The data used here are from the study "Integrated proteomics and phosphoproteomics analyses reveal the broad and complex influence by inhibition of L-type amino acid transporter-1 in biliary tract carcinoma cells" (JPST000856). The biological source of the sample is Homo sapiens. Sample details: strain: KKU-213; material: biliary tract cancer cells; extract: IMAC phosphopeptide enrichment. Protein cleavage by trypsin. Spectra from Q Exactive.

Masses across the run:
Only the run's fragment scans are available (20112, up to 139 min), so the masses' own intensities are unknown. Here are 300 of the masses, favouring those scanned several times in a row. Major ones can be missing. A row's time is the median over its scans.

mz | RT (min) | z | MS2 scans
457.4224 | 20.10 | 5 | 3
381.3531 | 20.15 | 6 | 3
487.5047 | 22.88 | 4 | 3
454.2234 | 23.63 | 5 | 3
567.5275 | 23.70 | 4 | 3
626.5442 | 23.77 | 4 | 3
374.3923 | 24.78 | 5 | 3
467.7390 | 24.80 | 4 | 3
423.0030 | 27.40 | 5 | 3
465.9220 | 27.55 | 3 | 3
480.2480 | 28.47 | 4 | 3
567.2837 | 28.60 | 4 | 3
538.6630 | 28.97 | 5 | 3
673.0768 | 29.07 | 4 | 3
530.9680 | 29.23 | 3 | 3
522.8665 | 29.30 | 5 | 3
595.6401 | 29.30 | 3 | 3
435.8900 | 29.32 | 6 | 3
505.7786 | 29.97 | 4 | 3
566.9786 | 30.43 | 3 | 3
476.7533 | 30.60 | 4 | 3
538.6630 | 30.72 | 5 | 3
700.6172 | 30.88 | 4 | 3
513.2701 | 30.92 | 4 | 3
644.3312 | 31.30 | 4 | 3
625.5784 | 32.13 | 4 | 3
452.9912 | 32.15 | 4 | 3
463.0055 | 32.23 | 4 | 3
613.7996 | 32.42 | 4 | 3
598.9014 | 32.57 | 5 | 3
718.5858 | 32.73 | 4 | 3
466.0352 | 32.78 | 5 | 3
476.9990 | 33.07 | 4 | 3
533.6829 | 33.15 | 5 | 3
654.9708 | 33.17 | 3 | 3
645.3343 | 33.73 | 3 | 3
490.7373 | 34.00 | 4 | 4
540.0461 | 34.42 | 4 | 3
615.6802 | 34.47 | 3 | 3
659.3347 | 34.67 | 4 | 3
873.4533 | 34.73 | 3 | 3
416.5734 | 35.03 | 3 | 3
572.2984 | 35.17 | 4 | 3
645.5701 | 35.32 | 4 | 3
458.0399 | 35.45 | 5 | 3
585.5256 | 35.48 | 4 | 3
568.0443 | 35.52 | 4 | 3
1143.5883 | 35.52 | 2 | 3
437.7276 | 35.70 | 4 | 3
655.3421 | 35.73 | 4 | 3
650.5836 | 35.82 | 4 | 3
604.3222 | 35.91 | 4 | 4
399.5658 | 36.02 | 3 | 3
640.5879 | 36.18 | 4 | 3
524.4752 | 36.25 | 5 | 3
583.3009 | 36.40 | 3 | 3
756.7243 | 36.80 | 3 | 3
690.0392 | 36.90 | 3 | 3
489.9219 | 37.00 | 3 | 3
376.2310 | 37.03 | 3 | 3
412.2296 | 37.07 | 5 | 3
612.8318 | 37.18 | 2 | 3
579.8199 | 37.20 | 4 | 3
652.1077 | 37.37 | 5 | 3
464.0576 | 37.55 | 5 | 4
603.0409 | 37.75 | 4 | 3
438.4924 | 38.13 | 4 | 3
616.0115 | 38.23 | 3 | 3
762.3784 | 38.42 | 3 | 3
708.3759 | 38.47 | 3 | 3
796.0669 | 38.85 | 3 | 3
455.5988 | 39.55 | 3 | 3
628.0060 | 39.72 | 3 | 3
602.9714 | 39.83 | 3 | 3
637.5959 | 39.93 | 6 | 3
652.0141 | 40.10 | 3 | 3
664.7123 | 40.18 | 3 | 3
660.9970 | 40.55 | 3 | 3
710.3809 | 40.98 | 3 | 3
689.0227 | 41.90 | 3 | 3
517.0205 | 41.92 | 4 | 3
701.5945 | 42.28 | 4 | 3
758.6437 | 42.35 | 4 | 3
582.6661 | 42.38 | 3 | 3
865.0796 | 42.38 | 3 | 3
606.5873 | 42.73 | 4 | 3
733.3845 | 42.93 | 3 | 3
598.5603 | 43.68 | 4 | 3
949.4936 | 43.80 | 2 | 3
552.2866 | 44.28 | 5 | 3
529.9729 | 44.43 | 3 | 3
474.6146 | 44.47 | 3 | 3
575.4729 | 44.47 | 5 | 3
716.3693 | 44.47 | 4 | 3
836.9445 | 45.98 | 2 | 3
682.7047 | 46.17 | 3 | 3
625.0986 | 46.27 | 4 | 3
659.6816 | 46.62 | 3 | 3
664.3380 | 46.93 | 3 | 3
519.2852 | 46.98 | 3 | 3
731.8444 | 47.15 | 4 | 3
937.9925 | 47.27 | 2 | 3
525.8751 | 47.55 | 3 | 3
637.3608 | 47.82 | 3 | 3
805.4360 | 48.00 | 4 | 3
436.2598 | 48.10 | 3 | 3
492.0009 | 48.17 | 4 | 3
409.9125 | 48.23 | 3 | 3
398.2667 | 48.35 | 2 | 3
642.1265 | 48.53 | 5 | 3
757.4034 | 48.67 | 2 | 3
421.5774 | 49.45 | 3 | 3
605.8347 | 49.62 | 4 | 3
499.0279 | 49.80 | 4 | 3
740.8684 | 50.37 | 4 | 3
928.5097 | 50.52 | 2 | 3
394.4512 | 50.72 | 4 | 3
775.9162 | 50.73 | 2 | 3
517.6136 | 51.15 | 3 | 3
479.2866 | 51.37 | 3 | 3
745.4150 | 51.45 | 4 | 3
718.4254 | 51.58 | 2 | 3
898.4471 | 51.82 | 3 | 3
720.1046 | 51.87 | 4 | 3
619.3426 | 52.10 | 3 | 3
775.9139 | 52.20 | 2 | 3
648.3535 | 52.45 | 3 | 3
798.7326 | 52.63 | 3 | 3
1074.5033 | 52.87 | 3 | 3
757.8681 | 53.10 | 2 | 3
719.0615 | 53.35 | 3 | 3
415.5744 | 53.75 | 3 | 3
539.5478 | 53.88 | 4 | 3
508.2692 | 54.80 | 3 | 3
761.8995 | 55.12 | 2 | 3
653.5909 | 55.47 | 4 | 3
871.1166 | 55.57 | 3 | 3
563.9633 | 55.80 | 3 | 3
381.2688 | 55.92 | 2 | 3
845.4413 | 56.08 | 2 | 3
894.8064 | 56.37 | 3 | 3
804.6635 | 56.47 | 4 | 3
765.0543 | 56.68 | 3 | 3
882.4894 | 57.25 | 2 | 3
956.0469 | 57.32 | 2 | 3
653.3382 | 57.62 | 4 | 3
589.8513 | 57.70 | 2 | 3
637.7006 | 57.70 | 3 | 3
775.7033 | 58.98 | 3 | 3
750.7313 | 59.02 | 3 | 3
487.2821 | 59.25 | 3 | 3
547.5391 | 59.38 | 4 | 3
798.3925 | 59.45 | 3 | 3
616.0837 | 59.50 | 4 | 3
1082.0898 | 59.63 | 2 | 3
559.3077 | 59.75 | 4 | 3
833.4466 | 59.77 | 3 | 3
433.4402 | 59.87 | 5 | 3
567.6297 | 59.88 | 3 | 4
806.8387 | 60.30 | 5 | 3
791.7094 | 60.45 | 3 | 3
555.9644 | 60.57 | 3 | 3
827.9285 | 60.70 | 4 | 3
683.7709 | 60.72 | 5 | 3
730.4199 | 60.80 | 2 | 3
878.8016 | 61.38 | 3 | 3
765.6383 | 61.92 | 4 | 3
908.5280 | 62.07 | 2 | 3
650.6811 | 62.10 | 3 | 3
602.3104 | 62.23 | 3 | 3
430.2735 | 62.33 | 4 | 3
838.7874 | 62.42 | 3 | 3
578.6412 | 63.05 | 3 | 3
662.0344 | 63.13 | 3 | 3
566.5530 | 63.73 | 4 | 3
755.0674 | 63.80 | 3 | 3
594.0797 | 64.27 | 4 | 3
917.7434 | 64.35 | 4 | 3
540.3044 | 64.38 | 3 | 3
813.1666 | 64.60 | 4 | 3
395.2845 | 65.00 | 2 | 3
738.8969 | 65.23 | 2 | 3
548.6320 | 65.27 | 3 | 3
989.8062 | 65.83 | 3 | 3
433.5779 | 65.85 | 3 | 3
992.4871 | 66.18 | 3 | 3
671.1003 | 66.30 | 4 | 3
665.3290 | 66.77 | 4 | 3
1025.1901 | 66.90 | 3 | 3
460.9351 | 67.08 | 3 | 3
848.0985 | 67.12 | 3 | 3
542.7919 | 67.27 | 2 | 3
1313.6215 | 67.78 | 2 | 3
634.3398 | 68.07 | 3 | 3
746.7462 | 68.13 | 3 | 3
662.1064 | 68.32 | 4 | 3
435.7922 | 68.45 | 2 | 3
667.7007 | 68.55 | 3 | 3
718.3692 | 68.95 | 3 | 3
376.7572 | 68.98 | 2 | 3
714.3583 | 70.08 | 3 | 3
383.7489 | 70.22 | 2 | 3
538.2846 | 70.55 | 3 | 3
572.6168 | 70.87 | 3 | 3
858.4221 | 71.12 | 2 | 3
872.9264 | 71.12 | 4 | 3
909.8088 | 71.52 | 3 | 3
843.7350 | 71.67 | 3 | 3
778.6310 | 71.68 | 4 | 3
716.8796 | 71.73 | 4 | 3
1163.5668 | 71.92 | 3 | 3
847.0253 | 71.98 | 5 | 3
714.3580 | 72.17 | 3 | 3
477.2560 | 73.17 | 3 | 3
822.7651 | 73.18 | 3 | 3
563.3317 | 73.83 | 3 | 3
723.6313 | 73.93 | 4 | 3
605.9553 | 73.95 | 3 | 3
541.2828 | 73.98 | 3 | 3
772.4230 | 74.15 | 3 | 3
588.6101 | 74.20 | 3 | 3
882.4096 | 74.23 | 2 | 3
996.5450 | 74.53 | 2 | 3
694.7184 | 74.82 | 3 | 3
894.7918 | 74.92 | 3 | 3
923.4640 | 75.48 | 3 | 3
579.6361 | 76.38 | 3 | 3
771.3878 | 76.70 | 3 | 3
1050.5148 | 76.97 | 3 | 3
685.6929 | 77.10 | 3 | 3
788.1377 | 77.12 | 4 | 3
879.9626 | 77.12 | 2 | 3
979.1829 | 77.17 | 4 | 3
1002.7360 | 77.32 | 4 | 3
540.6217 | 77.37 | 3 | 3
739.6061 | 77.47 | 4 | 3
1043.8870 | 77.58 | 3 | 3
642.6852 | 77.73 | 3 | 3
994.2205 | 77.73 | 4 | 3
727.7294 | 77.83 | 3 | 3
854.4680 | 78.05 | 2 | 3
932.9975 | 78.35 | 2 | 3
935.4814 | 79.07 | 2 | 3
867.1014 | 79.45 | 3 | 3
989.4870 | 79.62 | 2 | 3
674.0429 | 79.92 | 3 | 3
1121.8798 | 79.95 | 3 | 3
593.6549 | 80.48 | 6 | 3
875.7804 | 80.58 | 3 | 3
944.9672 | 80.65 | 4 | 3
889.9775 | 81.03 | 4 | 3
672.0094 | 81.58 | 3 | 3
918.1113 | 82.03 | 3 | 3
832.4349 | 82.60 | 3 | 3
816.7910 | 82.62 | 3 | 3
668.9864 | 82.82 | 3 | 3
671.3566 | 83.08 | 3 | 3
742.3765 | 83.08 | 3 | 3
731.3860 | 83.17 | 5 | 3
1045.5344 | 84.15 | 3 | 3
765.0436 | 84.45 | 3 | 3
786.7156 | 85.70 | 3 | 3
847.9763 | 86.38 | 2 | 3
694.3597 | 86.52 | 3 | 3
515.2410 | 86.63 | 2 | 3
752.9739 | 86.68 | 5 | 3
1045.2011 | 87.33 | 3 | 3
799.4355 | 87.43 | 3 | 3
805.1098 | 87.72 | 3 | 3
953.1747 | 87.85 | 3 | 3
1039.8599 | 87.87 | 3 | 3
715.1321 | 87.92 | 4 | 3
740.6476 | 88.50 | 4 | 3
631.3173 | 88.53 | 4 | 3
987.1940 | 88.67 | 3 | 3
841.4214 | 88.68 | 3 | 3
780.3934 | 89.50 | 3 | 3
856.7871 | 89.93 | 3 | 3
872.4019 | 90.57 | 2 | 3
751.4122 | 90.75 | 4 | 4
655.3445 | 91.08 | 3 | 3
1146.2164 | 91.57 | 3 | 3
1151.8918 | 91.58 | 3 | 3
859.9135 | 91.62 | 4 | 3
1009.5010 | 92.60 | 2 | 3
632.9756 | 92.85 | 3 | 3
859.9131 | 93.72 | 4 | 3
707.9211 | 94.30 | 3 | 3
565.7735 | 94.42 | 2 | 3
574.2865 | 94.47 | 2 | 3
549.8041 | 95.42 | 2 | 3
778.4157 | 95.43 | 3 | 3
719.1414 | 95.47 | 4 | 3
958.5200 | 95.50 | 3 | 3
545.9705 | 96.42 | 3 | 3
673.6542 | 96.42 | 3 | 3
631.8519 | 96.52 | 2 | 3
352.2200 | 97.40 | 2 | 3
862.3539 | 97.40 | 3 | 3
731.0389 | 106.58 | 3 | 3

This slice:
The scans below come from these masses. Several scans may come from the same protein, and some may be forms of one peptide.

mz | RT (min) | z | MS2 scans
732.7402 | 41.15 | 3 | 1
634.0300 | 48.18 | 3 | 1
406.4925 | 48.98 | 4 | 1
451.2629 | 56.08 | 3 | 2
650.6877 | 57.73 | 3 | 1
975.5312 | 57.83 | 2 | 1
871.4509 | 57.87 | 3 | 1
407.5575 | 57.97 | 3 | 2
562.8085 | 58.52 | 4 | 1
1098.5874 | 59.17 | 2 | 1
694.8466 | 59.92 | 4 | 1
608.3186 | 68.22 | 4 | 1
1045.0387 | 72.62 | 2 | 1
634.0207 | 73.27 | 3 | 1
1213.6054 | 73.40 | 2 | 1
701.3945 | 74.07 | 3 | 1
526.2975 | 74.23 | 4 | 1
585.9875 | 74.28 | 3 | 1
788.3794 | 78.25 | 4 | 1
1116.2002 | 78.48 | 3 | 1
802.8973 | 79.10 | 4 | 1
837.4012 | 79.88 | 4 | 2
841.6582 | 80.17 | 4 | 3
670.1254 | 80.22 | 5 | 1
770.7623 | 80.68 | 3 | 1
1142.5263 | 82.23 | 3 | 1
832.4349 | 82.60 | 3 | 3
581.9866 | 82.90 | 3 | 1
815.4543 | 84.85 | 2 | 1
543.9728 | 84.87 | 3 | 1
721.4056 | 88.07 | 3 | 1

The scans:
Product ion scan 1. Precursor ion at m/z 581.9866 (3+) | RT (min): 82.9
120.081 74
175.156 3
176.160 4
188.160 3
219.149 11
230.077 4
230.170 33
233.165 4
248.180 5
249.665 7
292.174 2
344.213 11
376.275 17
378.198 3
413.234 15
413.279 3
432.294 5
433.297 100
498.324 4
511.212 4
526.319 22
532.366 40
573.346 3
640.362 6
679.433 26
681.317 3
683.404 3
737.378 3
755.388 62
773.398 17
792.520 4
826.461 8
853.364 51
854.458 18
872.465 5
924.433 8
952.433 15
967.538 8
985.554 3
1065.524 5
Plausible peptides:
#1 (+229.16)-NS(+79.97)LGGDVLFVGK(+229.16) (prob. 0.99)
Protein: 5'-3' exoribonuclease 2 (XRN2, Q9H0D6)
Labelled peaks:
376.275 y1
433.297 y2
532.366 y3
679.433 y4
792.520 y5
344.213 b1
511.212 b2
681.317 b4
853.364 b6
952.433 b7
1065.524 b8
413.234 b2-H3PO4
526.319 b3-H3PO4
640.362 b5-H3PO4
755.388 b6-H3PO4
854.458 b7-H3PO4
967.538 b8-H3PO4
924.433 a7
230.077 int GGD
120.081 immonium F
230.170 intact tag

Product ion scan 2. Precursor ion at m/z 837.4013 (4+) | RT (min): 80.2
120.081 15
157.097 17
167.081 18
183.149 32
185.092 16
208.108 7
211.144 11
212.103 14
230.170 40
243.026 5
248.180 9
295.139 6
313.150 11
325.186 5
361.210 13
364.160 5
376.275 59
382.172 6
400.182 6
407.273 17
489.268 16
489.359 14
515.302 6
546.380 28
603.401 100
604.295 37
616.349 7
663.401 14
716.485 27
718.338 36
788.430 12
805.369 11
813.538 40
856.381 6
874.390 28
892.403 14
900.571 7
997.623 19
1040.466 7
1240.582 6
Plausible peptides:
#1 (+229.16)-MQN(+0.98)NS(+79.97)SPSISPNTSFTSDGSPSPLGGIK(+229.16) (prob. 0.85)
#2 something unlisted (prob. 0.15)
Protein: 5'-3' exoribonuclease 2 (XRN2, Q9H0D6)
Labelled peaks:
376.275 y1
489.359 y2
546.380 y3
603.401 y4
716.485 y5
813.538 y6
407.273 y6 2+
900.571 y7
997.623 y8
361.210 b1
489.268 b2
604.295 b3
718.338 b4
874.390 b6-H3PO4
157.097 int SP-CO
167.081 int SP-H2O
183.149 int PL-CO
185.092 int SP
211.144 int PL
212.103 int PN
295.139 int PNT-H2O
313.150 int PNT
325.186 int PLGG
400.182 int SPNT
120.081 immonium F
230.170 intact tag

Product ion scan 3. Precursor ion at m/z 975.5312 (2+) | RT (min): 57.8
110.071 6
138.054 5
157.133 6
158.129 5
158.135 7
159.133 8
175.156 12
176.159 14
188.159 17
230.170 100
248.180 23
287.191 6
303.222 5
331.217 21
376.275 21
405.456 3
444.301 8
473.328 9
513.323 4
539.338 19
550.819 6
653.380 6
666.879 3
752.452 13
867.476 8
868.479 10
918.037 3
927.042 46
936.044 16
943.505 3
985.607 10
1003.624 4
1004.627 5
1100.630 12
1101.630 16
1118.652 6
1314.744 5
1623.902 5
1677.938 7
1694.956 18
Plausible peptides:
#1 (+229.16)-TLS(+79.97)K(+229.16)DDVNYK(+229.16) (prob. 0.99)
Protein: Phosphatidylserine synthase 1 (PTDSS1, P48651)
Labelled peaks:
376.275 y1
539.338 y2
653.380 y3
752.452 y4
867.476 y5
331.217 b1
444.301 b2
513.323 b3-H3PO4
985.607 b5-H3PO4
1100.630 b6-H3PO4
550.819 b6-H3PO4 2+
303.222 a1
230.170 intact tag
1101.630 b6-H3PO4 iso1

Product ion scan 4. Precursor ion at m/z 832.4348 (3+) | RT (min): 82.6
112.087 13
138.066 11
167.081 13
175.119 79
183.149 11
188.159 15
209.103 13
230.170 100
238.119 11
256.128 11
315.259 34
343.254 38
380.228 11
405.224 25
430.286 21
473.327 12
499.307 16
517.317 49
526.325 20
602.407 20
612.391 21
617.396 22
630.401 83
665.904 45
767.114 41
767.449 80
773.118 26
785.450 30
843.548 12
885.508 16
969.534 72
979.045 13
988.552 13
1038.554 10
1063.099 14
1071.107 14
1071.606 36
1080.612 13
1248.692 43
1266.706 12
Plausible peptides:
#1 (+229.16)-ISSLPVS(+79.97)RPIS(+79.97)PSPSAILER (prob. 0.90)
Protein: Sickle tail protein homolog (KIAA1217, Q5T5P2)
Labelled peaks:
175.119 y1
785.450 y7
969.534 y9
343.254 b1
430.286 b2
517.317 b3
630.401 b4
1038.554 y10-H3PO4
1248.692 y12-H3PO4
499.307 b3-H2O
612.391 b4-H2O
526.325 b8-H3PO4 2+
315.259 a1
602.407 a4
238.119 int PSA-H2O
256.128 int PSA
112.087 immonium R-NH3
230.170 intact tag

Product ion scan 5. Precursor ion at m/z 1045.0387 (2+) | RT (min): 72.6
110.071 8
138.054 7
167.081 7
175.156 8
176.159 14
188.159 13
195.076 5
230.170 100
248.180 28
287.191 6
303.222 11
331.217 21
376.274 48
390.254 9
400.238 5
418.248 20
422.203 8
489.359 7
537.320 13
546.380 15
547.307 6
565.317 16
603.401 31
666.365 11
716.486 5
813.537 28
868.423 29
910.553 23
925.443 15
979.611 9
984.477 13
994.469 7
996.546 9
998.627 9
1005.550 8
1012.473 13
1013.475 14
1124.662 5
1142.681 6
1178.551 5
Against scan 2, the neutral mass is about 1257.51 Da lighter. The peaks in common include scan 2's y1, y2, y3, y4, y5 and y6.
Plausible peptides:
#1 (+229.16)-TSFTSDGSPS(+79.97)PLGGIK(+229.16) (prob. 0.98)
Protein: 5'-3' exoribonuclease 2 (XRN2, Q9H0D6)
Labelled peaks:
376.274 y1
489.359 y2
546.380 y3
603.401 y4
716.486 y5
813.537 y6
331.217 b1
418.248 b2
565.317 b3
666.365 b4
868.423 b6
925.443 b7
1012.473 b8
979.611 y8-H3PO4
400.238 b2-H2O
547.307 b3-H2O
994.469 b8-H2O
1178.551 b10-H3PO4
303.222 a1
390.254 a2
537.320 a3
984.477 a8
230.170 intact tag
1013.475 b8 iso1

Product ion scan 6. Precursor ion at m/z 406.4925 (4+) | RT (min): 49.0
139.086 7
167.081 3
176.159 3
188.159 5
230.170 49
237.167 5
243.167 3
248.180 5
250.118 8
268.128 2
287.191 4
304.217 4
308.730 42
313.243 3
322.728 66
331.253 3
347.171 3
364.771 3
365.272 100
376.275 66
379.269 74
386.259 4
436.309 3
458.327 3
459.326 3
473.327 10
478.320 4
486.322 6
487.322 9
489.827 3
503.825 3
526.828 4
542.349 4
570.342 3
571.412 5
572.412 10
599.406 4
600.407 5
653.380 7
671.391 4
Plausible peptides:
#1 (+229.16)-GK(+229.16)LPES(+79.97)PK(+229.16) (prob. 0.99)
Protein: Nucleolar transcription factor 1 (UBTF, P17480)
Labelled peaks:
376.275 y1
473.327 y2
237.167 y2 2+
287.191 b1
322.728 b2 2+
379.269 b3 2+
542.349 y3-H3PO4
671.391 y4-H3PO4
526.828 b6-H3PO4 2+
230.170 intact tag

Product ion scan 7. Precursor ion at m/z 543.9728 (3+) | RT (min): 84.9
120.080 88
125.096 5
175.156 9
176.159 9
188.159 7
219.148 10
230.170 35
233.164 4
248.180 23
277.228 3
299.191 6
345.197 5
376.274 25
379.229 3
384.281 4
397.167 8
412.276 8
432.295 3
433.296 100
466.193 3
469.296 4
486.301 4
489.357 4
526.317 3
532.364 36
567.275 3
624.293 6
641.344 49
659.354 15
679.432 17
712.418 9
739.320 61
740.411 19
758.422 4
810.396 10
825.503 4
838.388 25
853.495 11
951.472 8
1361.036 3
Against scan 1, this peptide measures about 114.04 Da lighter. Recurring here: scan 1's y1, y2, y3 and y4. Moved by the same mass: scan 1's b2 to 397.167 (b1 here), b4 to 567.275 (b3 here), b6 to 739.320 (b5 here), b7 to 838.388 (b6 here), b8 to 951.472 (b7 here).
Plausible peptides:
#1 (+229.16)-S(+79.97)LGGDVLFVGK(+229.16) (prob. 0.99)
Protein: 5'-3' exoribonuclease 2 (XRN2, Q9H0D6)
Labelled peaks:
376.274 y1
433.296 y2
532.364 y3
679.432 y4
397.167 b1
567.275 b3
624.293 b4
739.320 b5
838.388 b6
951.472 b7
412.276 b2-H3PO4
469.296 b3-H3PO4
526.317 b4-H3PO4
641.344 b5-H3PO4
740.411 b6-H3PO4
853.495 b7-H3PO4
810.396 a6
120.080 immonium F
230.170 intact tag

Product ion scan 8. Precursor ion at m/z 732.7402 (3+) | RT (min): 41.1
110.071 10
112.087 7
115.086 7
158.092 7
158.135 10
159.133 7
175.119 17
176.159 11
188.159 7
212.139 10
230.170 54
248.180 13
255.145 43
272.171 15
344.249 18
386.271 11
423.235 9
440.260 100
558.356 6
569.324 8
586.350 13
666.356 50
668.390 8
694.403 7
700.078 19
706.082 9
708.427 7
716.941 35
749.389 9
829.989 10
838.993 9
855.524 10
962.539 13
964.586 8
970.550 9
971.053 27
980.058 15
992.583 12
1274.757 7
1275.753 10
Plausible peptides:
#1 (+229.16)-RAEVLGHK(+229.16)T(+79.97)PEPAPR (prob. 0.99)
Protein: Septin-9 (SEPTIN9, Q9UHD8)
Labelled peaks:
175.119 y1
272.171 y2
440.260 y4
666.356 y6
386.271 b1
586.350 b3
855.524 b6
992.583 b7
158.092 y1-NH3
255.145 y2-NH3
423.235 y4-NH3
749.389 y7-H3PO4
569.324 b3-NH3
668.390 b4-NH3
716.941 b9-H3PO4 2+
829.989 b11-H3PO4 2+
558.356 a3
964.586 a7
700.078 precursor-H3PO4 3+
110.071 immonium H
112.087 immonium R-NH3
230.170 intact tag

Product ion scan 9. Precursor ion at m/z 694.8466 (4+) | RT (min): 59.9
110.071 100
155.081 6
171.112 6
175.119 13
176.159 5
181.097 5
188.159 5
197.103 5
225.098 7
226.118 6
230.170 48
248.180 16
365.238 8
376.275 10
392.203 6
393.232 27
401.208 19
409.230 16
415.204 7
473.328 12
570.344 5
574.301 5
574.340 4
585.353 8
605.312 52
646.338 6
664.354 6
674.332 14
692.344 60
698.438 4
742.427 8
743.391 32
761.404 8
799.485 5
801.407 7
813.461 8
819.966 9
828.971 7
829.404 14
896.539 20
Plausible peptides:
#1 (+229.16)-YPDSHLPTLGSK(+229.16)T(+79.97)PPAS(+79.97)PHR (prob. 0.25)
#2 (+229.16)-YPDSHLPT(+79.97)LGSK(+229.16)T(+79.97)PPASPHR (prob. 0.15)
#3 (+229.16)-YPDSHLPTLGS(+79.97)K(+229.16)T(+79.97)PPASPHR (prob. 0.15)
#4 (+229.16)-YPDSHLPTLGS(+79.97)K(+229.16)TPPAS(+79.97)PHR (prob. 0.10)
#5 something unlisted (prob. 0.35)
The doubt is over which residue is modified.
Protein: Sickle tail protein homolog (KIAA1217, Q5T5P2), if the peptide is right
Labelled peaks for the leading candidate:
175.119 y1
409.230 y3
393.232 b1
605.312 b3
692.344 b4
829.404 b5
415.204 b5 2+
392.203 y3-NH3
646.338 y6-H3PO4
743.391 y7-H3PO4
674.332 b4-H2O
365.238 a1
801.407 a5
171.112 int LG
197.103 int SH-CO
225.098 int SH
110.071 immonium H
230.170 intact tag

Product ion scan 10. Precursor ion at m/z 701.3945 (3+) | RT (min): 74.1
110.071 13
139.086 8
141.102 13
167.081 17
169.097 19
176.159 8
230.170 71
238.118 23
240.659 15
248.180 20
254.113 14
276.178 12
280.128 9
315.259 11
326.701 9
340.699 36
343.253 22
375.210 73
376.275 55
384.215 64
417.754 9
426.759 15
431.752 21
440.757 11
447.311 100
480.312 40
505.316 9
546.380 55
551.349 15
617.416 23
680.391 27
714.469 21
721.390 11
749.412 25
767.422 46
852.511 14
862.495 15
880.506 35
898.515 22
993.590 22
Plausible peptides:
#1 (+229.16)-IHAESLLLDS(+79.97)PAVAK(+229.16) (prob. 0.99)
Protein: Oxysterol-binding protein-related protein 3 (OSBPL3, Q9H4L5)
Labelled peaks:
376.275 y1
447.311 y2
546.380 y3
617.416 y4
714.469 y5
343.253 b1
480.312 b2
240.659 b2 2+
551.349 b3
276.178 b3 2+
680.391 b4
340.699 b4 2+
767.422 b5
384.215 b5 2+
880.506 b6
440.757 b6 2+
993.590 b7
898.515 y7-H3PO4
749.412 b5-H2O
375.210 b5-H2O 2+
862.495 b6-H2O
431.752 b6-H2O 2+
315.259 a1
852.511 a6
141.102 int PA-CO
169.097 int PA
110.071 immonium H
230.170 intact tag

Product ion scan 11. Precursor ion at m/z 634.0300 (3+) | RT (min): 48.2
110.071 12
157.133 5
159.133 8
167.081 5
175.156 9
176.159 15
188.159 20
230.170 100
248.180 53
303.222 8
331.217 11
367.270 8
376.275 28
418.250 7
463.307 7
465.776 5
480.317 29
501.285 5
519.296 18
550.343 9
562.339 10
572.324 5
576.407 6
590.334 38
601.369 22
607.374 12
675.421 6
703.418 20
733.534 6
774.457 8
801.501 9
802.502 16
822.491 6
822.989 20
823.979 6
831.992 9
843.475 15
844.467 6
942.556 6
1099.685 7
Plausible peptides:
#1 (+229.16)-TSSVGLPSVIPNSTRR (prob. 0.50)
#2 something unlisted (prob. 0.50)
Protein: Isoform 2 of Coiled-coil domain-containing protein 150 (CCDC150, Q8NCX0-2), if the peptide is right
Labelled peaks:
519.296 y4
843.475 y7
942.556 y8
331.217 b1
418.250 b2
774.457 b6
501.285 y4-H2O
303.222 a1
230.170 intact tag

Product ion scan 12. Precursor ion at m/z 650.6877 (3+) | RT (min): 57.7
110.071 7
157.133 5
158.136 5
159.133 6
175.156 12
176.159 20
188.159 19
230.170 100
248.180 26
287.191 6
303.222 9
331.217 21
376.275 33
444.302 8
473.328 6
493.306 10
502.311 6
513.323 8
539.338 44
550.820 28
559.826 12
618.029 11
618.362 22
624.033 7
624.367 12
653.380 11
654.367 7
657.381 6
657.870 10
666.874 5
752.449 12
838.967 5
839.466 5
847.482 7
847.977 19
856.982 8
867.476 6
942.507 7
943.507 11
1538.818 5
Same neutral mass as scan 3, at another charge and at about the same time. Recurring here: scan 3's b1, b2, y1, y2, y3, y4 and y5.
Plausible peptides:
#1 (+229.16)-TLS(+79.97)K(+229.16)DDVNYK(+229.16) (prob. 0.98)
Protein: Phosphatidylserine synthase 1 (PTDSS1, P48651)
Labelled peaks:
376.275 y1
539.338 y2
653.380 y3
752.449 y4
867.476 y5
331.217 b1
444.302 b2
513.323 b3-H3PO4
493.306 b5-H3PO4 2+
550.820 b6-H3PO4 2+
657.381 b8-H3PO4 2+
303.222 a1
618.029 precursor-H3PO4 3+
230.170 intact tag
618.362 precursor-H3PO4 3+ iso1

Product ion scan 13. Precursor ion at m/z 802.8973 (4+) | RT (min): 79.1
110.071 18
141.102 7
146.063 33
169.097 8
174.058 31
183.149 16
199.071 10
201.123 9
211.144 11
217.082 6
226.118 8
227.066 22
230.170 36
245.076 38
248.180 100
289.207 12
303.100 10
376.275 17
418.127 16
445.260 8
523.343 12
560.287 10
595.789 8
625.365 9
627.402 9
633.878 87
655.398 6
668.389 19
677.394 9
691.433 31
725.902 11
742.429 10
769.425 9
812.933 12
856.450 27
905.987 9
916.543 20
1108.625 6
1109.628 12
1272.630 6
Plausible peptides:
#1 (+229.16)-ENSIS(+79.97)NMSLLRDSRNYSQETVPK(+229.16) with an M+2 precursor (prob. 0.20)
#2 (+229.16)-ENSISNMSLLRDSRNY(+79.97)SQETVPK(+229.16) with an M+2 precursor (prob. 0.10)
#3 (+229.16)-ENSISNMS(+79.97)LLRDSRNYSQETVPK(+229.16) with an M+2 precursor (prob. 0.05)
#4 something unlisted (prob. 0.65)
The doubt is over which residue is modified.
Protein: Sickle tail protein homolog (KIAA1217, Q5T5P2), if the peptide is right
Labelled peaks for the leading candidate:
376.275 y1
725.902 y10 2+
769.425 y11 2+
560.287 b3
856.450 b6-H3PO4
445.260 a2
230.170 intact tag

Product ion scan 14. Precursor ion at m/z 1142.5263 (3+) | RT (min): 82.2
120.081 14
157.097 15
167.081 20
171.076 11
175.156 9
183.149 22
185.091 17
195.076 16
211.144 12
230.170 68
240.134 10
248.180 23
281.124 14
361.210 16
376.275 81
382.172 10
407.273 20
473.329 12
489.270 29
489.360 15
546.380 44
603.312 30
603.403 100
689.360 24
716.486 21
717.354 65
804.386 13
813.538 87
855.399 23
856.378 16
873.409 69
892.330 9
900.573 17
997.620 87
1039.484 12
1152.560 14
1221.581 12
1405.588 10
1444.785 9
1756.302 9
Compared with scan 2, the neutral mass is about 78.98 Da heavier. Recurring here: that scan's y2, y3, y4, y5, y6, y6 2+, y7 and y8.
Plausible peptides:
#1 (+229.16)-MQNNSS(+79.97)PSIS(+79.97)PNTSFTSDGSPSPLGGIK(+229.16) (prob. 0.55)
#2 (+229.16)-MQNNSS(+79.97)PS(+79.97)ISPNTSFTSDGSPSPLGGIK(+229.16) (prob. 0.10)
#3 (+229.16)-MQNNSS(+79.97)PSISPNTS(+79.97)FTSDGSPSPLGGIK(+229.16) (prob. 0.10)
#4 (+229.16)-MQNNSS(+79.97)PSISPNT(+79.97)SFTSDGSPSPLGGIK(+229.16) (prob. 0.10)
#5 something unlisted (prob. 0.15)
The doubt is over which residue is modified.
Protein: 5'-3' exoribonuclease 2 (XRN2, Q9H0D6), if the peptide is right
Labelled peaks for the leading candidate:
376.275 y1
489.360 y2
546.380 y3
603.403 y4
716.486 y5
813.538 y6
407.273 y6 2+
900.573 y7
997.620 y8
1444.785 y13
361.210 b1
489.270 b2
603.312 b3
717.354 b4
804.386 b5
873.409 b6-H3PO4
689.360 a4
157.097 int PS-CO
167.081 int PS-H2O
183.149 int PL-CO
185.091 int PS
211.144 int PL
120.081 immonium F
230.170 intact tag

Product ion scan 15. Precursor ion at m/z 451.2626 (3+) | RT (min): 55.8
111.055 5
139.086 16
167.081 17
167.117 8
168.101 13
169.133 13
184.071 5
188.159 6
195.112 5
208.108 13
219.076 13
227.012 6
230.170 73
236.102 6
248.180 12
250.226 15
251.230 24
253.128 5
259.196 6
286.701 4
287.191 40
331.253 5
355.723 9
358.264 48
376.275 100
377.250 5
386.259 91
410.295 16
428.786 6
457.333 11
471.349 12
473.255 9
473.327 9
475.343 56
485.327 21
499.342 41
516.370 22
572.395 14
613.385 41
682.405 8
Plausible peptides:
#1 (+229.16)-GVLNS(+79.97)PVK(+229.16) (prob. 0.99)
Protein: Protein transport protein Sec24C (SEC24C, P53992)
Labelled peaks:
376.275 y1
475.343 y2
572.395 y3
286.701 y3 2+
287.191 b1
386.259 b2
499.342 b3
613.385 b4
457.333 y2-H2O
682.405 b5-H3PO4
259.196 a1
358.264 a2
471.349 a3
230.170 intact tag

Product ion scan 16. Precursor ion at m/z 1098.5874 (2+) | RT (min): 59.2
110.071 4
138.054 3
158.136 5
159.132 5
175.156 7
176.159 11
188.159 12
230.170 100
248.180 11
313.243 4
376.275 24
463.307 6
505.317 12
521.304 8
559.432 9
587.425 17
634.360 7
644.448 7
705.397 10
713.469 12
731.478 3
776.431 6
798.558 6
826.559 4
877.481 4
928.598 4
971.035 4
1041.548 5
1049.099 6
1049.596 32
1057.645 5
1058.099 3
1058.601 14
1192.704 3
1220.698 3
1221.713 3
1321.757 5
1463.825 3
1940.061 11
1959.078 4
Plausible peptides:
#1 (+229.16)-K(+229.16)GSITEY(+79.97)TAAEEK(+229.16) with an M+2 precursor (prob. 0.45)
#2 (+229.16)-K(+229.16)GSIT(+79.97)EYTAAEEK(+229.16) with an M+2 precursor (prob. 0.40)
#3 (+229.16)-K(+229.16)GS(+79.97)ITEYTAAEEK(+229.16) with an M+2 precursor (prob. 0.10)
The doubt is over which residue is modified.
Protein: BCL2/adenovirus E1B 19 kDa protein-interacting protein 2 (BNIP2, Q12982)
Labelled peaks for the leading candidate:
376.275 y1
505.317 y2
634.360 y3
705.397 y4
776.431 y5
877.481 y6
587.425 b1
644.448 b2
731.478 b3
713.469 b3-H2O
826.559 b4-H2O
559.432 a1
230.170 intact tag

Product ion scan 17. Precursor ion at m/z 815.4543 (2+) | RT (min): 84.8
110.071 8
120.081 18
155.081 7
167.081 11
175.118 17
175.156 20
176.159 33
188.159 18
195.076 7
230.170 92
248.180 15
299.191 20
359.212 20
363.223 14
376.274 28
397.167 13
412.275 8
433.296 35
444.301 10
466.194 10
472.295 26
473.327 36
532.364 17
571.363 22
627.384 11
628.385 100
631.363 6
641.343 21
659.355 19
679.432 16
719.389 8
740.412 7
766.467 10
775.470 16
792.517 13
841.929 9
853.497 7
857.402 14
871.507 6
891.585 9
The same neutral mass as scan 7, at another charge and at about the same time. Shared peaks include scan 7's b1, y1, y2, y3 and y4.
Plausible peptides:
#1 (+229.16)-S(+79.97)LGGDVLFVGK(+229.16) (prob. 0.99)
Protein: 5'-3' exoribonuclease 2 (XRN2, Q9H0D6)
Labelled peaks:
376.274 y1
433.296 y2
532.364 y3
679.432 y4
792.517 y5
891.585 y6
397.167 b1
412.275 b2-H3PO4
641.343 b5-H3PO4
740.412 b6-H3PO4
853.497 b7-H3PO4
766.467 precursor-H3PO4 2+
120.081 immonium F
230.170 intact tag

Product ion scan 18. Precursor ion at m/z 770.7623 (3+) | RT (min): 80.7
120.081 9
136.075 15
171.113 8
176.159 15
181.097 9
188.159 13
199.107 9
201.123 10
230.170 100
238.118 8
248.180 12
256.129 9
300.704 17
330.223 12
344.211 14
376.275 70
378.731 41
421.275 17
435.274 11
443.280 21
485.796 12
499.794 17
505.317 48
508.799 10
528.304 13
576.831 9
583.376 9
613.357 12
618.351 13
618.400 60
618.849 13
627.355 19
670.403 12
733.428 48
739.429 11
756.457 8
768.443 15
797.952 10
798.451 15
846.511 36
Plausible peptides:
#1 (+229.16)-TLRSS(+79.97)LEGPTILDIEK(+229.16) (prob. 0.80)
#2 (+229.16)-TLRS(+79.97)SLEGPTILDIEK(+229.16) (prob. 0.20)
The doubt is over which residue is modified.
Protein: Cytoplasmic FMR1-interacting protein 1 (CYFIP1, Q7L576)
Labelled peaks for the leading candidate:
376.275 y1
505.317 y2
618.400 y3
733.428 y4
846.511 y5
300.704 b3 2+
583.376 b3-NH3
670.403 b4-NH3
756.457 b5-H3PO4
378.731 b5-H3PO4 2+
435.274 b6-H3PO4 2+
499.794 b7-H3PO4 2+
528.304 b8-H3PO4 2+
576.831 b9-H3PO4 2+
627.355 b10-H3PO4 2+
797.952 b13-H3PO4 2+
171.113 int PT-CO
181.097 int PT-H2O
199.107 int PT
238.118 int GPT-H2O
256.129 int GPT
230.170 intact tag
798.451 b13-H3PO4 2+ iso1

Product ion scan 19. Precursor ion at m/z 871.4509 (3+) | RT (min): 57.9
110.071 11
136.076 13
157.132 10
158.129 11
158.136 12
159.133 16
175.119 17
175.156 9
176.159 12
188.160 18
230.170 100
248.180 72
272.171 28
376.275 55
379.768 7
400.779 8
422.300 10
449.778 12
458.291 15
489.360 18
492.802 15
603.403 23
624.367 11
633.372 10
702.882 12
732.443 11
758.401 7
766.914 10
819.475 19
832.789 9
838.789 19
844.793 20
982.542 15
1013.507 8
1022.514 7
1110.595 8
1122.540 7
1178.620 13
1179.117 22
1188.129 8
Plausible peptides:
#1 (+229.16)-GK(+229.16)RDS(+79.97)GSFEQYSENIK(+229.16) (prob. 0.95)
#2 (+229.16)-GK(+229.16)RDSGS(+79.97)FEQYSENIK(+229.16) (prob. 0.05)
The doubt is over which residue is modified.
Protein: Abnormal spindle-like microcephaly-associated protein (ASPM, Q8IZT6)
Labelled peaks for the leading candidate:
376.275 y1
489.360 y2
603.403 y3
732.443 y4
819.475 y5
982.542 y6
1110.595 y7
400.779 b3 2+
458.291 b4 2+
449.778 b4-NH3 2+
492.802 b5-H3PO4 2+
702.882 b9-H3PO4 2+
766.914 b10-H3PO4 2+
1013.507 b14-H3PO4 2+
838.789 precursor-H3PO4 3+
136.076 immonium Y
230.170 intact tag

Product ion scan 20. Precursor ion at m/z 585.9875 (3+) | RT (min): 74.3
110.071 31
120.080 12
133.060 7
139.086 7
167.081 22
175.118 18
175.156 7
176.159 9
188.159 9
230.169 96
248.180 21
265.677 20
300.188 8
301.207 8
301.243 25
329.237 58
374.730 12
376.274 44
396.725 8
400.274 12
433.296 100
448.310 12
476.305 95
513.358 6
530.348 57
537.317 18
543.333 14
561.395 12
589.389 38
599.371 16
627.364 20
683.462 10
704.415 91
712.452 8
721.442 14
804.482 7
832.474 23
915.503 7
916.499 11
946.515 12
Plausible peptides:
#1 (+229.16)-VFIDQNLS(+79.97)PGK(+229.16) (prob. 0.99)
Protein: Transcription factor Dp-1 (TFDP1, Q14186)
Labelled peaks:
376.274 y1
433.296 y2
530.348 y3
265.677 y3 2+
329.237 b1
476.305 b2
589.389 b3
704.415 b4
832.474 b5
946.515 b6
599.371 y4-H3PO4
300.188 y4-H3PO4 2+
712.452 y5-H3PO4
301.243 a1
448.310 a2
561.395 a3
804.482 a5
120.080 immonium F
230.169 intact tag

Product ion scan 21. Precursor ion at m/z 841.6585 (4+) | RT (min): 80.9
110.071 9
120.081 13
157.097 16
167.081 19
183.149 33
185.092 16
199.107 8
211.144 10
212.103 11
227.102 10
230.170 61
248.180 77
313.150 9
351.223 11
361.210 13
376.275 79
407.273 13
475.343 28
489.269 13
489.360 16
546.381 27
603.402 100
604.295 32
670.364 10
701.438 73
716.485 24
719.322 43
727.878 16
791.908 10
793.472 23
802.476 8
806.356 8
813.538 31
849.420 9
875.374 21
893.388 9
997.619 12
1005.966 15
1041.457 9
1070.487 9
Plausible peptides:
#1 (+229.16)-M(+15.99)QNNSS(+79.97)PSISPNTSFTSDGSPSPLGGIK(+229.16) with an M+2 precursor (prob. 0.45)
#2 (+229.16)-M(+15.99)QNNS(+79.97)SPSISPNTSFTSDGSPSPLGGIK(+229.16) with an M+2 precursor (prob. 0.15)
#3 (+229.16)-M(+15.99)QNNSSPSIS(+79.97)PNTSFTSDGSPSPLGGIK(+229.16) with an M+2 precursor (prob. 0.10)
#4 (+229.16)-M(+15.99)QNNSSPSISPNTSFTSDGS(+79.97)PSPLGGIK(+229.16) with an M+2 precursor (prob. 0.05)
#5 something unlisted (prob. 0.25)
The doubt is over which residue is modified.
Protein: 5'-3' exoribonuclease 2 (XRN2, Q9H0D6), if the peptide is right
Labelled peaks for the leading candidate:
376.275 y1
489.360 y2
546.381 y3
603.402 y4
716.485 y5
813.538 y6
407.273 y6 2+
997.619 y8
313.150 int PNT
120.081 immonium F
230.170 intact tag

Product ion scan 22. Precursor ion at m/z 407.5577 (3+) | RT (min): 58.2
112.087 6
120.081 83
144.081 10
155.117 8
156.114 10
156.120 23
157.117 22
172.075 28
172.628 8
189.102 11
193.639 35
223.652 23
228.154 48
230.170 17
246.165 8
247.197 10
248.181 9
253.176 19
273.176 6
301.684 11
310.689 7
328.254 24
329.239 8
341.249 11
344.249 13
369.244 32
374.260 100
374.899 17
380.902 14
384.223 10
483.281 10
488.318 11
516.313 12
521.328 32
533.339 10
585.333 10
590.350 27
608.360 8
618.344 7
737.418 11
Plausible peptides: unidentified

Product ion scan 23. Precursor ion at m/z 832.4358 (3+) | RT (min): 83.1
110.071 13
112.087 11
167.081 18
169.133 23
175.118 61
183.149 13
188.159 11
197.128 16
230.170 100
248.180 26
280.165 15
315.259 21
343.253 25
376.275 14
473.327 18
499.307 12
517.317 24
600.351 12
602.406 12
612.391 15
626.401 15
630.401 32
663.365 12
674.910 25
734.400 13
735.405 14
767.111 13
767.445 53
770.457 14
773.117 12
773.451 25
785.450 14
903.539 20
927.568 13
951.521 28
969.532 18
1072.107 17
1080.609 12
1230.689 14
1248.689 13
Plausible peptides:
#1 (+229.16)-ISSLPVS(+79.97)RPISPS(+79.97)PSAILER (prob. 0.45)
#2 (+229.16)-ISSLPVS(+79.97)RPIS(+79.97)PSPSAILER (prob. 0.20)
#3 (+229.16)-ISSLPVSRPIS(+79.97)PS(+79.97)PSAILER (prob. 0.20)
#4 (+229.16)-ISSLPVS(+79.97)RPISPSPS(+79.97)AILER (prob. 0.05)
#5 something unlisted (prob. 0.10)
The doubt is over which residue is modified.
Protein: Sickle tail protein homolog (KIAA1217, Q5T5P2)
Labelled peaks for the leading candidate:
175.118 y1
785.450 y7
343.253 b1
517.317 b3
630.401 b4
767.445 y7-H2O
951.521 y9-H3PO4
1248.689 y12-H3PO4
499.307 b3-H2O
612.391 b4-H2O
674.910 b11-H3PO4 2+
315.259 a1
602.406 a4
112.087 immonium R-NH3
230.170 intact tag

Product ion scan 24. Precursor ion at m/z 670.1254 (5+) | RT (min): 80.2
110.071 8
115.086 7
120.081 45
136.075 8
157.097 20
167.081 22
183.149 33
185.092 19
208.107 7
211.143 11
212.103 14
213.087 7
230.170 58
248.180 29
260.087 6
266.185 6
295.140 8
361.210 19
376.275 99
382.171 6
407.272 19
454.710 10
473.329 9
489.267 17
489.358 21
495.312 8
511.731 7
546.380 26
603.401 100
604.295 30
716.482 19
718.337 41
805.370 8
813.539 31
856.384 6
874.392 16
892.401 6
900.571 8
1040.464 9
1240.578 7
Same neutral mass as scan 2, at another charge and at about the same time. Shared peaks include scan 2's y1, y2, y3, y4, y5, y6, y6 2+ and y7.
Plausible peptides:
#1 (+229.16)-MQN(+0.98)NS(+79.97)SPSISPNTSFTSDGSPSPLGGIK(+229.16) (prob. 0.85)
#2 something unlisted (prob. 0.15)
Protein: 5'-3' exoribonuclease 2 (XRN2, Q9H0D6)
Labelled peaks:
376.275 y1
489.358 y2
546.380 y3
603.401 y4
716.482 y5
813.539 y6
407.272 y6 2+
900.571 y7
361.210 b1
489.267 b2
604.295 b3
718.337 b4
874.392 b6-H3PO4
157.097 int SP-CO
167.081 int SP-H2O
183.149 int PL-CO
185.092 int SP
211.143 int PL
212.103 int PN
260.087 int SDG
120.081 immonium F
230.170 intact tag

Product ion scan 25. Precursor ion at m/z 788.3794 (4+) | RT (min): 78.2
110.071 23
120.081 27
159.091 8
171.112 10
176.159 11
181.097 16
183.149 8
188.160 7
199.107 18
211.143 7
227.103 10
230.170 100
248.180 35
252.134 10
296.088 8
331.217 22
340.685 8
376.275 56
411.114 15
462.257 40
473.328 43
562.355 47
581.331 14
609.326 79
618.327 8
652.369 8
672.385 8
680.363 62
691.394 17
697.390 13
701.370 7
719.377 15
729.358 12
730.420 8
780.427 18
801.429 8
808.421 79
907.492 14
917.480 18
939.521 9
Plausible peptides:
#1 (+229.16)-TMFAQVES(+79.97)DDEEAK(+229.16)NEPEWK(+229.16) (prob. 0.99)
Protein: WD repeat-containing protein 70 (WDR70, Q9NW82)
Labelled peaks:
376.275 y1
562.355 y2
691.394 y3
730.420 y8 2+
331.217 b1
462.257 b2
609.326 b3
680.363 b4
808.421 b5
907.492 b6
581.331 a3
652.369 a4
780.427 a5
199.107 int EP-CO
227.103 int EP
672.385 int EAK(+229.16)N
120.081 immonium F
159.091 immonium W
230.170 intact tag

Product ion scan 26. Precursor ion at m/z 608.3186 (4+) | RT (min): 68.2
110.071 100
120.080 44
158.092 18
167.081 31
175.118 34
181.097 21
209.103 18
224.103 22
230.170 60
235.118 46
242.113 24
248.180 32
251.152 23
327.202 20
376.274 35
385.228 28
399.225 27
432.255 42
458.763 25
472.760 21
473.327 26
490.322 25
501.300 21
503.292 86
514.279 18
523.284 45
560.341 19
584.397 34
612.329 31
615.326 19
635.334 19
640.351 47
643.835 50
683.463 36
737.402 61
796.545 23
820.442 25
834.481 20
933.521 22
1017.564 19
Plausible peptides:
#1 (+229.16)-RDQPAFTPSGILT(+79.97)PHALGSR (prob. 0.99)
Protein: 5'-3' exoribonuclease 2 (XRN2, Q9H0D6)
Labelled peaks:
175.118 y1
432.255 y4
503.292 y5
640.351 y6
737.402 y7
501.300 b2
251.152 b2 2+
399.225 b5 2+
472.760 b6 2+
523.284 b7 2+
615.326 b9 2+
643.835 b10 2+
158.092 y1-NH3
820.442 y8-H3PO4
933.521 y9-H3PO4
612.329 b3-NH3
514.279 b7-H2O 2+
209.103 int HA
224.103 int PSG-H2O
235.118 int PH
242.113 int PSG
110.071 immonium H
120.080 immonium F
230.170 intact tag

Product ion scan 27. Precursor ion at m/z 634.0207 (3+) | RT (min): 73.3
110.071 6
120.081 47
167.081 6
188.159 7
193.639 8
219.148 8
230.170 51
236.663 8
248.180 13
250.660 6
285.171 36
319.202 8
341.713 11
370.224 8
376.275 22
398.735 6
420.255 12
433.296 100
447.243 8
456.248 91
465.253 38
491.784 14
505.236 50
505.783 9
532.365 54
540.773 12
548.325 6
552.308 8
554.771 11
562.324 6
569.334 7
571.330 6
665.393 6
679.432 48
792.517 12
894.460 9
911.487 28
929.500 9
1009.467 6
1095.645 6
Relative to scan 1, this peptide measures about 156.10 Da heavier. The peaks in common include that scan's y1, y2, y3, y4 and y5. Shifted by that mass: scan 1's b6 to 1009.467 (b7 here).
Plausible peptides:
#1 (+229.16)-RNS(+79.97)LGGDVLFVGK(+229.16) (prob. 0.99)
Protein: 5'-3' exoribonuclease 2 (XRN2, Q9H0D6)
Labelled peaks:
376.275 y1
433.296 y2
532.365 y3
679.432 y4
792.517 y5
193.639 b1 2+
250.660 b2 2+
1009.467 b7
505.236 b7 2+
554.771 b8 2+
569.334 b3-H3PO4
285.171 b3-H3PO4 2+
341.713 b4-H3PO4 2+
370.224 b5-H3PO4 2+
398.735 b6-H3PO4 2+
911.487 b7-H3PO4
456.248 b7-H3PO4 2+
505.783 b8-H3PO4 2+
562.324 b9-H3PO4 2+
120.081 immonium F
230.170 intact tag

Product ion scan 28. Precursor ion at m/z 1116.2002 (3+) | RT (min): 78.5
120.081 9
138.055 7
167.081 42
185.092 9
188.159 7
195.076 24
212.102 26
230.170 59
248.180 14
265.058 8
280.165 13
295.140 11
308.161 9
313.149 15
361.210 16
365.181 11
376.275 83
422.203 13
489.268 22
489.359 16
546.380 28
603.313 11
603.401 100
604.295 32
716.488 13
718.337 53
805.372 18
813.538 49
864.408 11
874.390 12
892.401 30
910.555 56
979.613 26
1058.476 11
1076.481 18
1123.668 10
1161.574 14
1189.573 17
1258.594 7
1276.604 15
Plausible peptides:
#1 (+229.16)-MQN(+0.98)NS(+79.97)SPSISPNTSFTSDGSPSPLGGIK(+229.16) (prob. 0.50)
#2 (+229.16)-MQNN(+0.98)S(+79.97)SPSISPNTSFTSDGSPSPLGGIK(+229.16) (prob. 0.40)
Protein: 5'-3' exoribonuclease 2 (XRN2, Q9H0D6)
Labelled peaks for the leading candidate:
376.275 y1
489.359 y2
546.380 y3
603.401 y4
716.488 y5
813.538 y6
361.210 b1
489.268 b2
604.295 b3
718.337 b4
979.613 y8-H2O
1123.668 y10-H2O
874.390 b6-H3PO4
1058.476 b8-H3PO4
1258.594 b10-H3PO4
167.081 int SP-H2O
185.092 int SP
212.102 int PN
295.140 int PNT-H2O
313.149 int PNT
120.081 immonium F
230.170 intact tag

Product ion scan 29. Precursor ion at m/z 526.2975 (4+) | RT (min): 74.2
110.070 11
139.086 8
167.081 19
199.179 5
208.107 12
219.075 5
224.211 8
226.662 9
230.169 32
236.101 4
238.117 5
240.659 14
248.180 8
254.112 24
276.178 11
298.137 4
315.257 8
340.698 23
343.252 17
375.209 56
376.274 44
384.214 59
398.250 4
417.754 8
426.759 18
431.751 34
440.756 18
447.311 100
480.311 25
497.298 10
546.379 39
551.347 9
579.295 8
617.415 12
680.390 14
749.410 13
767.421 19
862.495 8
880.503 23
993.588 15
The same neutral mass as scan 10, in a different charge state and at about the same time. The peaks in common include that scan's b5 2+, b6, b6 2+, b7, y1, y2, y3 and y4.
Plausible peptides:
#1 (+229.16)-IHAESLLLDS(+79.97)PAVAK(+229.16) (prob. 0.99)
Protein: Oxysterol-binding protein-related protein 3 (OSBPL3, Q9H4L5)
Labelled peaks:
376.274 y1
447.311 y2
546.379 y3
617.415 y4
343.252 b1
480.311 b2
240.659 b2 2+
551.347 b3
276.178 b3 2+
680.390 b4
340.698 b4 2+
767.421 b5
384.214 b5 2+
880.503 b6
440.756 b6 2+
993.588 b7
497.298 b7 2+
749.410 b5-H2O
375.209 b5-H2O 2+
862.495 b6-H2O
431.751 b6-H2O 2+
315.257 a1
110.070 immonium H
230.169 intact tag

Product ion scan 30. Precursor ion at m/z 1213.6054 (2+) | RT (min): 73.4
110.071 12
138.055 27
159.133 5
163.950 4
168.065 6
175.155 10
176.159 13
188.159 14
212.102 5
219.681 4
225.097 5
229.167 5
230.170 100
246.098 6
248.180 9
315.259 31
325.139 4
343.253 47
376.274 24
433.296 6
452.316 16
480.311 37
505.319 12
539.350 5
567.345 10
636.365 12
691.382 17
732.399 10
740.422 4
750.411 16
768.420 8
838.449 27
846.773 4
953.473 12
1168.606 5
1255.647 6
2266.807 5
Plausible peptides:
#1 (+229.16)-LHSSNPNLS(+79.97)TLDFGEEK(+229.16) (prob. 0.60)
#2 (+229.16)-LHSSNPNLST(+79.97)LDFGEEK(+229.16) (prob. 0.35)
The doubt is over which residue is modified.
Protein: Oxysterol-binding protein-related protein 3 (OSBPL3, Q9H4L5)
Labelled peaks for the leading candidate:
376.274 y1
505.319 y2
691.382 y4
838.449 y5
953.473 y6
343.253 b1
480.311 b2
567.345 b3
768.420 b5
636.365 b4-H2O
750.411 b5-H2O
315.259 a1
452.316 a2
539.350 a3
740.422 a5
212.102 int NP
225.097 int HS
110.071 immonium H
230.170 intact tag

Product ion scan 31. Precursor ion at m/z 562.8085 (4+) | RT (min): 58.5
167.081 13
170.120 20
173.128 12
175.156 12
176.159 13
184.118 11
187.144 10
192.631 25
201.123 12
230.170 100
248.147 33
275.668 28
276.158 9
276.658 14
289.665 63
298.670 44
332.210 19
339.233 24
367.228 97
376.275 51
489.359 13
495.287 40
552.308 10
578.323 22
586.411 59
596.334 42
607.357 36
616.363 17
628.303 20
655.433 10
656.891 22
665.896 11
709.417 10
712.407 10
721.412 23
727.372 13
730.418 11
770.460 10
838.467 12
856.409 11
Plausible peptides:
#1 (+229.16)-HQTLEVSLSRDS(+79.97)PLK(+229.16) (prob. 0.75)
#2 (+229.16)-HQTLEVS(+79.97)LSRDSPLK(+229.16) (prob. 0.15)
#3 (+229.16)-HQTLEVSLS(+79.97)RDSPLK(+229.16) (prob. 0.10)
The doubt is over which residue is modified.
Protein: NFATC2-interacting protein (NFATC2IP, Q8NCF5)
Labelled peaks for the leading candidate:
376.275 y1
489.359 y2
586.411 y3
367.228 b1
184.118 b1 2+
495.287 b2
248.147 b2 2+
596.334 b3
298.670 b3 2+
709.417 b4
838.467 b5
655.433 y4-H3PO4
770.460 y5-H3PO4
607.357 y9-H3PO4 2+
656.891 y10-H3PO4 2+
721.412 y11-H3PO4 2+
578.323 b3-H2O
289.665 b3-H2O 2+
339.233 a1
173.128 int SL-CO
201.123 int SL
230.170 intact tag

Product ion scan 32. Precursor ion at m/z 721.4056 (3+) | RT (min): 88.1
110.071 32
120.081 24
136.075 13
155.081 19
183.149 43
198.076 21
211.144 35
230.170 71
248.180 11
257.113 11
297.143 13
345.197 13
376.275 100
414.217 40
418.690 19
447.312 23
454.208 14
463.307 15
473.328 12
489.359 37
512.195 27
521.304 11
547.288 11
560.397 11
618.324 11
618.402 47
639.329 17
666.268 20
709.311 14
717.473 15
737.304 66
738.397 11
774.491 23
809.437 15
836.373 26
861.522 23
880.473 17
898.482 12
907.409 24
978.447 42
Plausible peptides:
#1 (+229.16)-DS(+79.97)PGAVAAPLISGVEIK(+229.16) (prob. 0.90)
Protein: Intermembrane lipid transfer protein VPS13D (VPS13D, Q5THJ4)
Labelled peaks:
376.275 y1
489.359 y2
618.402 y3
717.473 y4
774.491 y5
861.522 y6
345.197 b1
512.195 b2
666.268 b4
737.304 b5
836.373 b6
907.409 b7
978.447 b8
414.217 b2-H3PO4
639.329 b5-H3PO4
738.397 b6-H3PO4
809.437 b7-H3PO4
880.473 b8-H3PO4
709.311 a5
155.081 int PG
183.149 int PL-CO
211.144 int PL
230.170 intact tag

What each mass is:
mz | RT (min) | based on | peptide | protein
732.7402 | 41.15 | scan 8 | (+229.16)-RAEVLGHK(+229.16)T(+79.97)PEPAPR | SEPTIN9
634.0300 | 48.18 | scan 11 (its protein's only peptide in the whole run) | (+229.16)-TSSVGLPSVIPNSTRR (only a guess) | CCDC150, if the peptide is right (rests on one peptide)
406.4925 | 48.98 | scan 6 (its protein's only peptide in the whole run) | (+229.16)-GK(+229.16)LPES(+79.97)PK(+229.16) | UBTF (rests on one peptide)
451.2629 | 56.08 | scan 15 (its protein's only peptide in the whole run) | (+229.16)-GVLNS(+79.97)PVK(+229.16) | SEC24C (rests on one peptide)
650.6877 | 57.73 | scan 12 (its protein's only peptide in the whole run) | (+229.16)-TLS(+79.97)K(+229.16)DDVNYK(+229.16) | PTDSS1 (rests on one peptide)
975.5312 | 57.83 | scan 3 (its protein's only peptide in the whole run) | (+229.16)-TLS(+79.97)K(+229.16)DDVNYK(+229.16) | PTDSS1 (rests on one peptide)
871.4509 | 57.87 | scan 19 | (+229.16)-GK(+229.16)RDS(+79.97)GSFEQYSENIK(+229.16) (site uncertain) | ASPM
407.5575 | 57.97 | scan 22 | unknown | -
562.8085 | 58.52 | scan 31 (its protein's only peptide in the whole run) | (+229.16)-HQTLEVSLSRDS(+79.97)PLK(+229.16) (site uncertain) | NFATC2IP (rests on one peptide)
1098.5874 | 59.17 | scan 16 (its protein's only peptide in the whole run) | (+229.16)-K(+229.16)GSITEY(+79.97)TAAEEK(+229.16) with an M+2 precursor (site uncertain) | BNIP2 (rests on one peptide)
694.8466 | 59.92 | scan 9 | (+229.16)-YPDSHLPTLGSK(+229.16)T(+79.97)PPAS(+79.97)PHR (only a guess) | KIAA1217, if the peptide is right
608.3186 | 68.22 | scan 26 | (+229.16)-RDQPAFTPSGILT(+79.97)PHALGSR | XRN2
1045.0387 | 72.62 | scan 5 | (+229.16)-TSFTSDGSPS(+79.97)PLGGIK(+229.16) | XRN2
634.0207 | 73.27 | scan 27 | (+229.16)-RNS(+79.97)LGGDVLFVGK(+229.16) | XRN2
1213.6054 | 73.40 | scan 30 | (+229.16)-LHSSNPNLS(+79.97)TLDFGEEK(+229.16) (site uncertain) | OSBPL3
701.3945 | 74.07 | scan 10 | (+229.16)-IHAESLLLDS(+79.97)PAVAK(+229.16) | OSBPL3
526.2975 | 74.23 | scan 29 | (+229.16)-IHAESLLLDS(+79.97)PAVAK(+229.16) | OSBPL3
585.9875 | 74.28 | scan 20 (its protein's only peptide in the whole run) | (+229.16)-VFIDQNLS(+79.97)PGK(+229.16) | TFDP1 (rests on one peptide)
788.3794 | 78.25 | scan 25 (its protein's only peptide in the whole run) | (+229.16)-TMFAQVES(+79.97)DDEEAK(+229.16)NEPEWK(+229.16) | WDR70 (rests on one peptide)
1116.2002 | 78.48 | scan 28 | (+229.16)-MQN(+0.98)NS(+79.97)SPSISPNTSFTSDGSPSPLGGIK(+229.16) (uncertain) | XRN2
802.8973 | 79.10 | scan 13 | (+229.16)-ENSIS(+79.97)NMSLLRDSRNYSQETVPK(+229.16) with an M+2 precursor (only a guess) | KIAA1217, if the peptide is right
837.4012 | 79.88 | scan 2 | (+229.16)-MQN(+0.98)NS(+79.97)SPSISPNTSFTSDGSPSPLGGIK(+229.16) | XRN2
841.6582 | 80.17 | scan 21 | (+229.16)-M(+15.99)QNNSS(+79.97)PSISPNTSFTSDGSPSPLGGIK(+229.16) with an M+2 precursor (only a guess) | XRN2, if the peptide is right
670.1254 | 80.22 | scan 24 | (+229.16)-MQN(+0.98)NS(+79.97)SPSISPNTSFTSDGSPSPLGGIK(+229.16) | XRN2
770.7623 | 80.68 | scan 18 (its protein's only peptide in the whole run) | (+229.16)-TLRSS(+79.97)LEGPTILDIEK(+229.16) (site uncertain) | CYFIP1 (rests on one peptide)
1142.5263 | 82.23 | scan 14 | (+229.16)-MQNNSS(+79.97)PSIS(+79.97)PNTSFTSDGSPSPLGGIK(+229.16) (uncertain) | XRN2, if the peptide is right
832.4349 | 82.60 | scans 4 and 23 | (+229.16)-ISSLPVS(+79.97)RPIS(+79.97)PSPSAILER | KIAA1217
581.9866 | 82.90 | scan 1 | (+229.16)-NS(+79.97)LGGDVLFVGK(+229.16) | XRN2
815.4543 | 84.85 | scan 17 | (+229.16)-S(+79.97)LGGDVLFVGK(+229.16) | XRN2
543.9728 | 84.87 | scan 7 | (+229.16)-S(+79.97)LGGDVLFVGK(+229.16) | XRN2
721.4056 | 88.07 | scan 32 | (+229.16)-DS(+79.97)PGAVAAPLISGVEIK(+229.16) | VPS13D

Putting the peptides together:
- Scans 1, 2, 5, 7, 17, 24, 26, 27 and 28: 6 peptides of 5'-3' exoribonuclease 2 (XRN2, Q9H0D6). These scans cover residues 427-446, 466-493 and 676-688 of its 950 residues. Scans 14 and 21 may belong here too.
- Scans 10, 29 and 30: 2 peptides of Oxysterol-binding protein-related protein 3 (OSBPL3, Q9H4L5). These scans cover residues 301-317 and 401-415 of its 887 residues.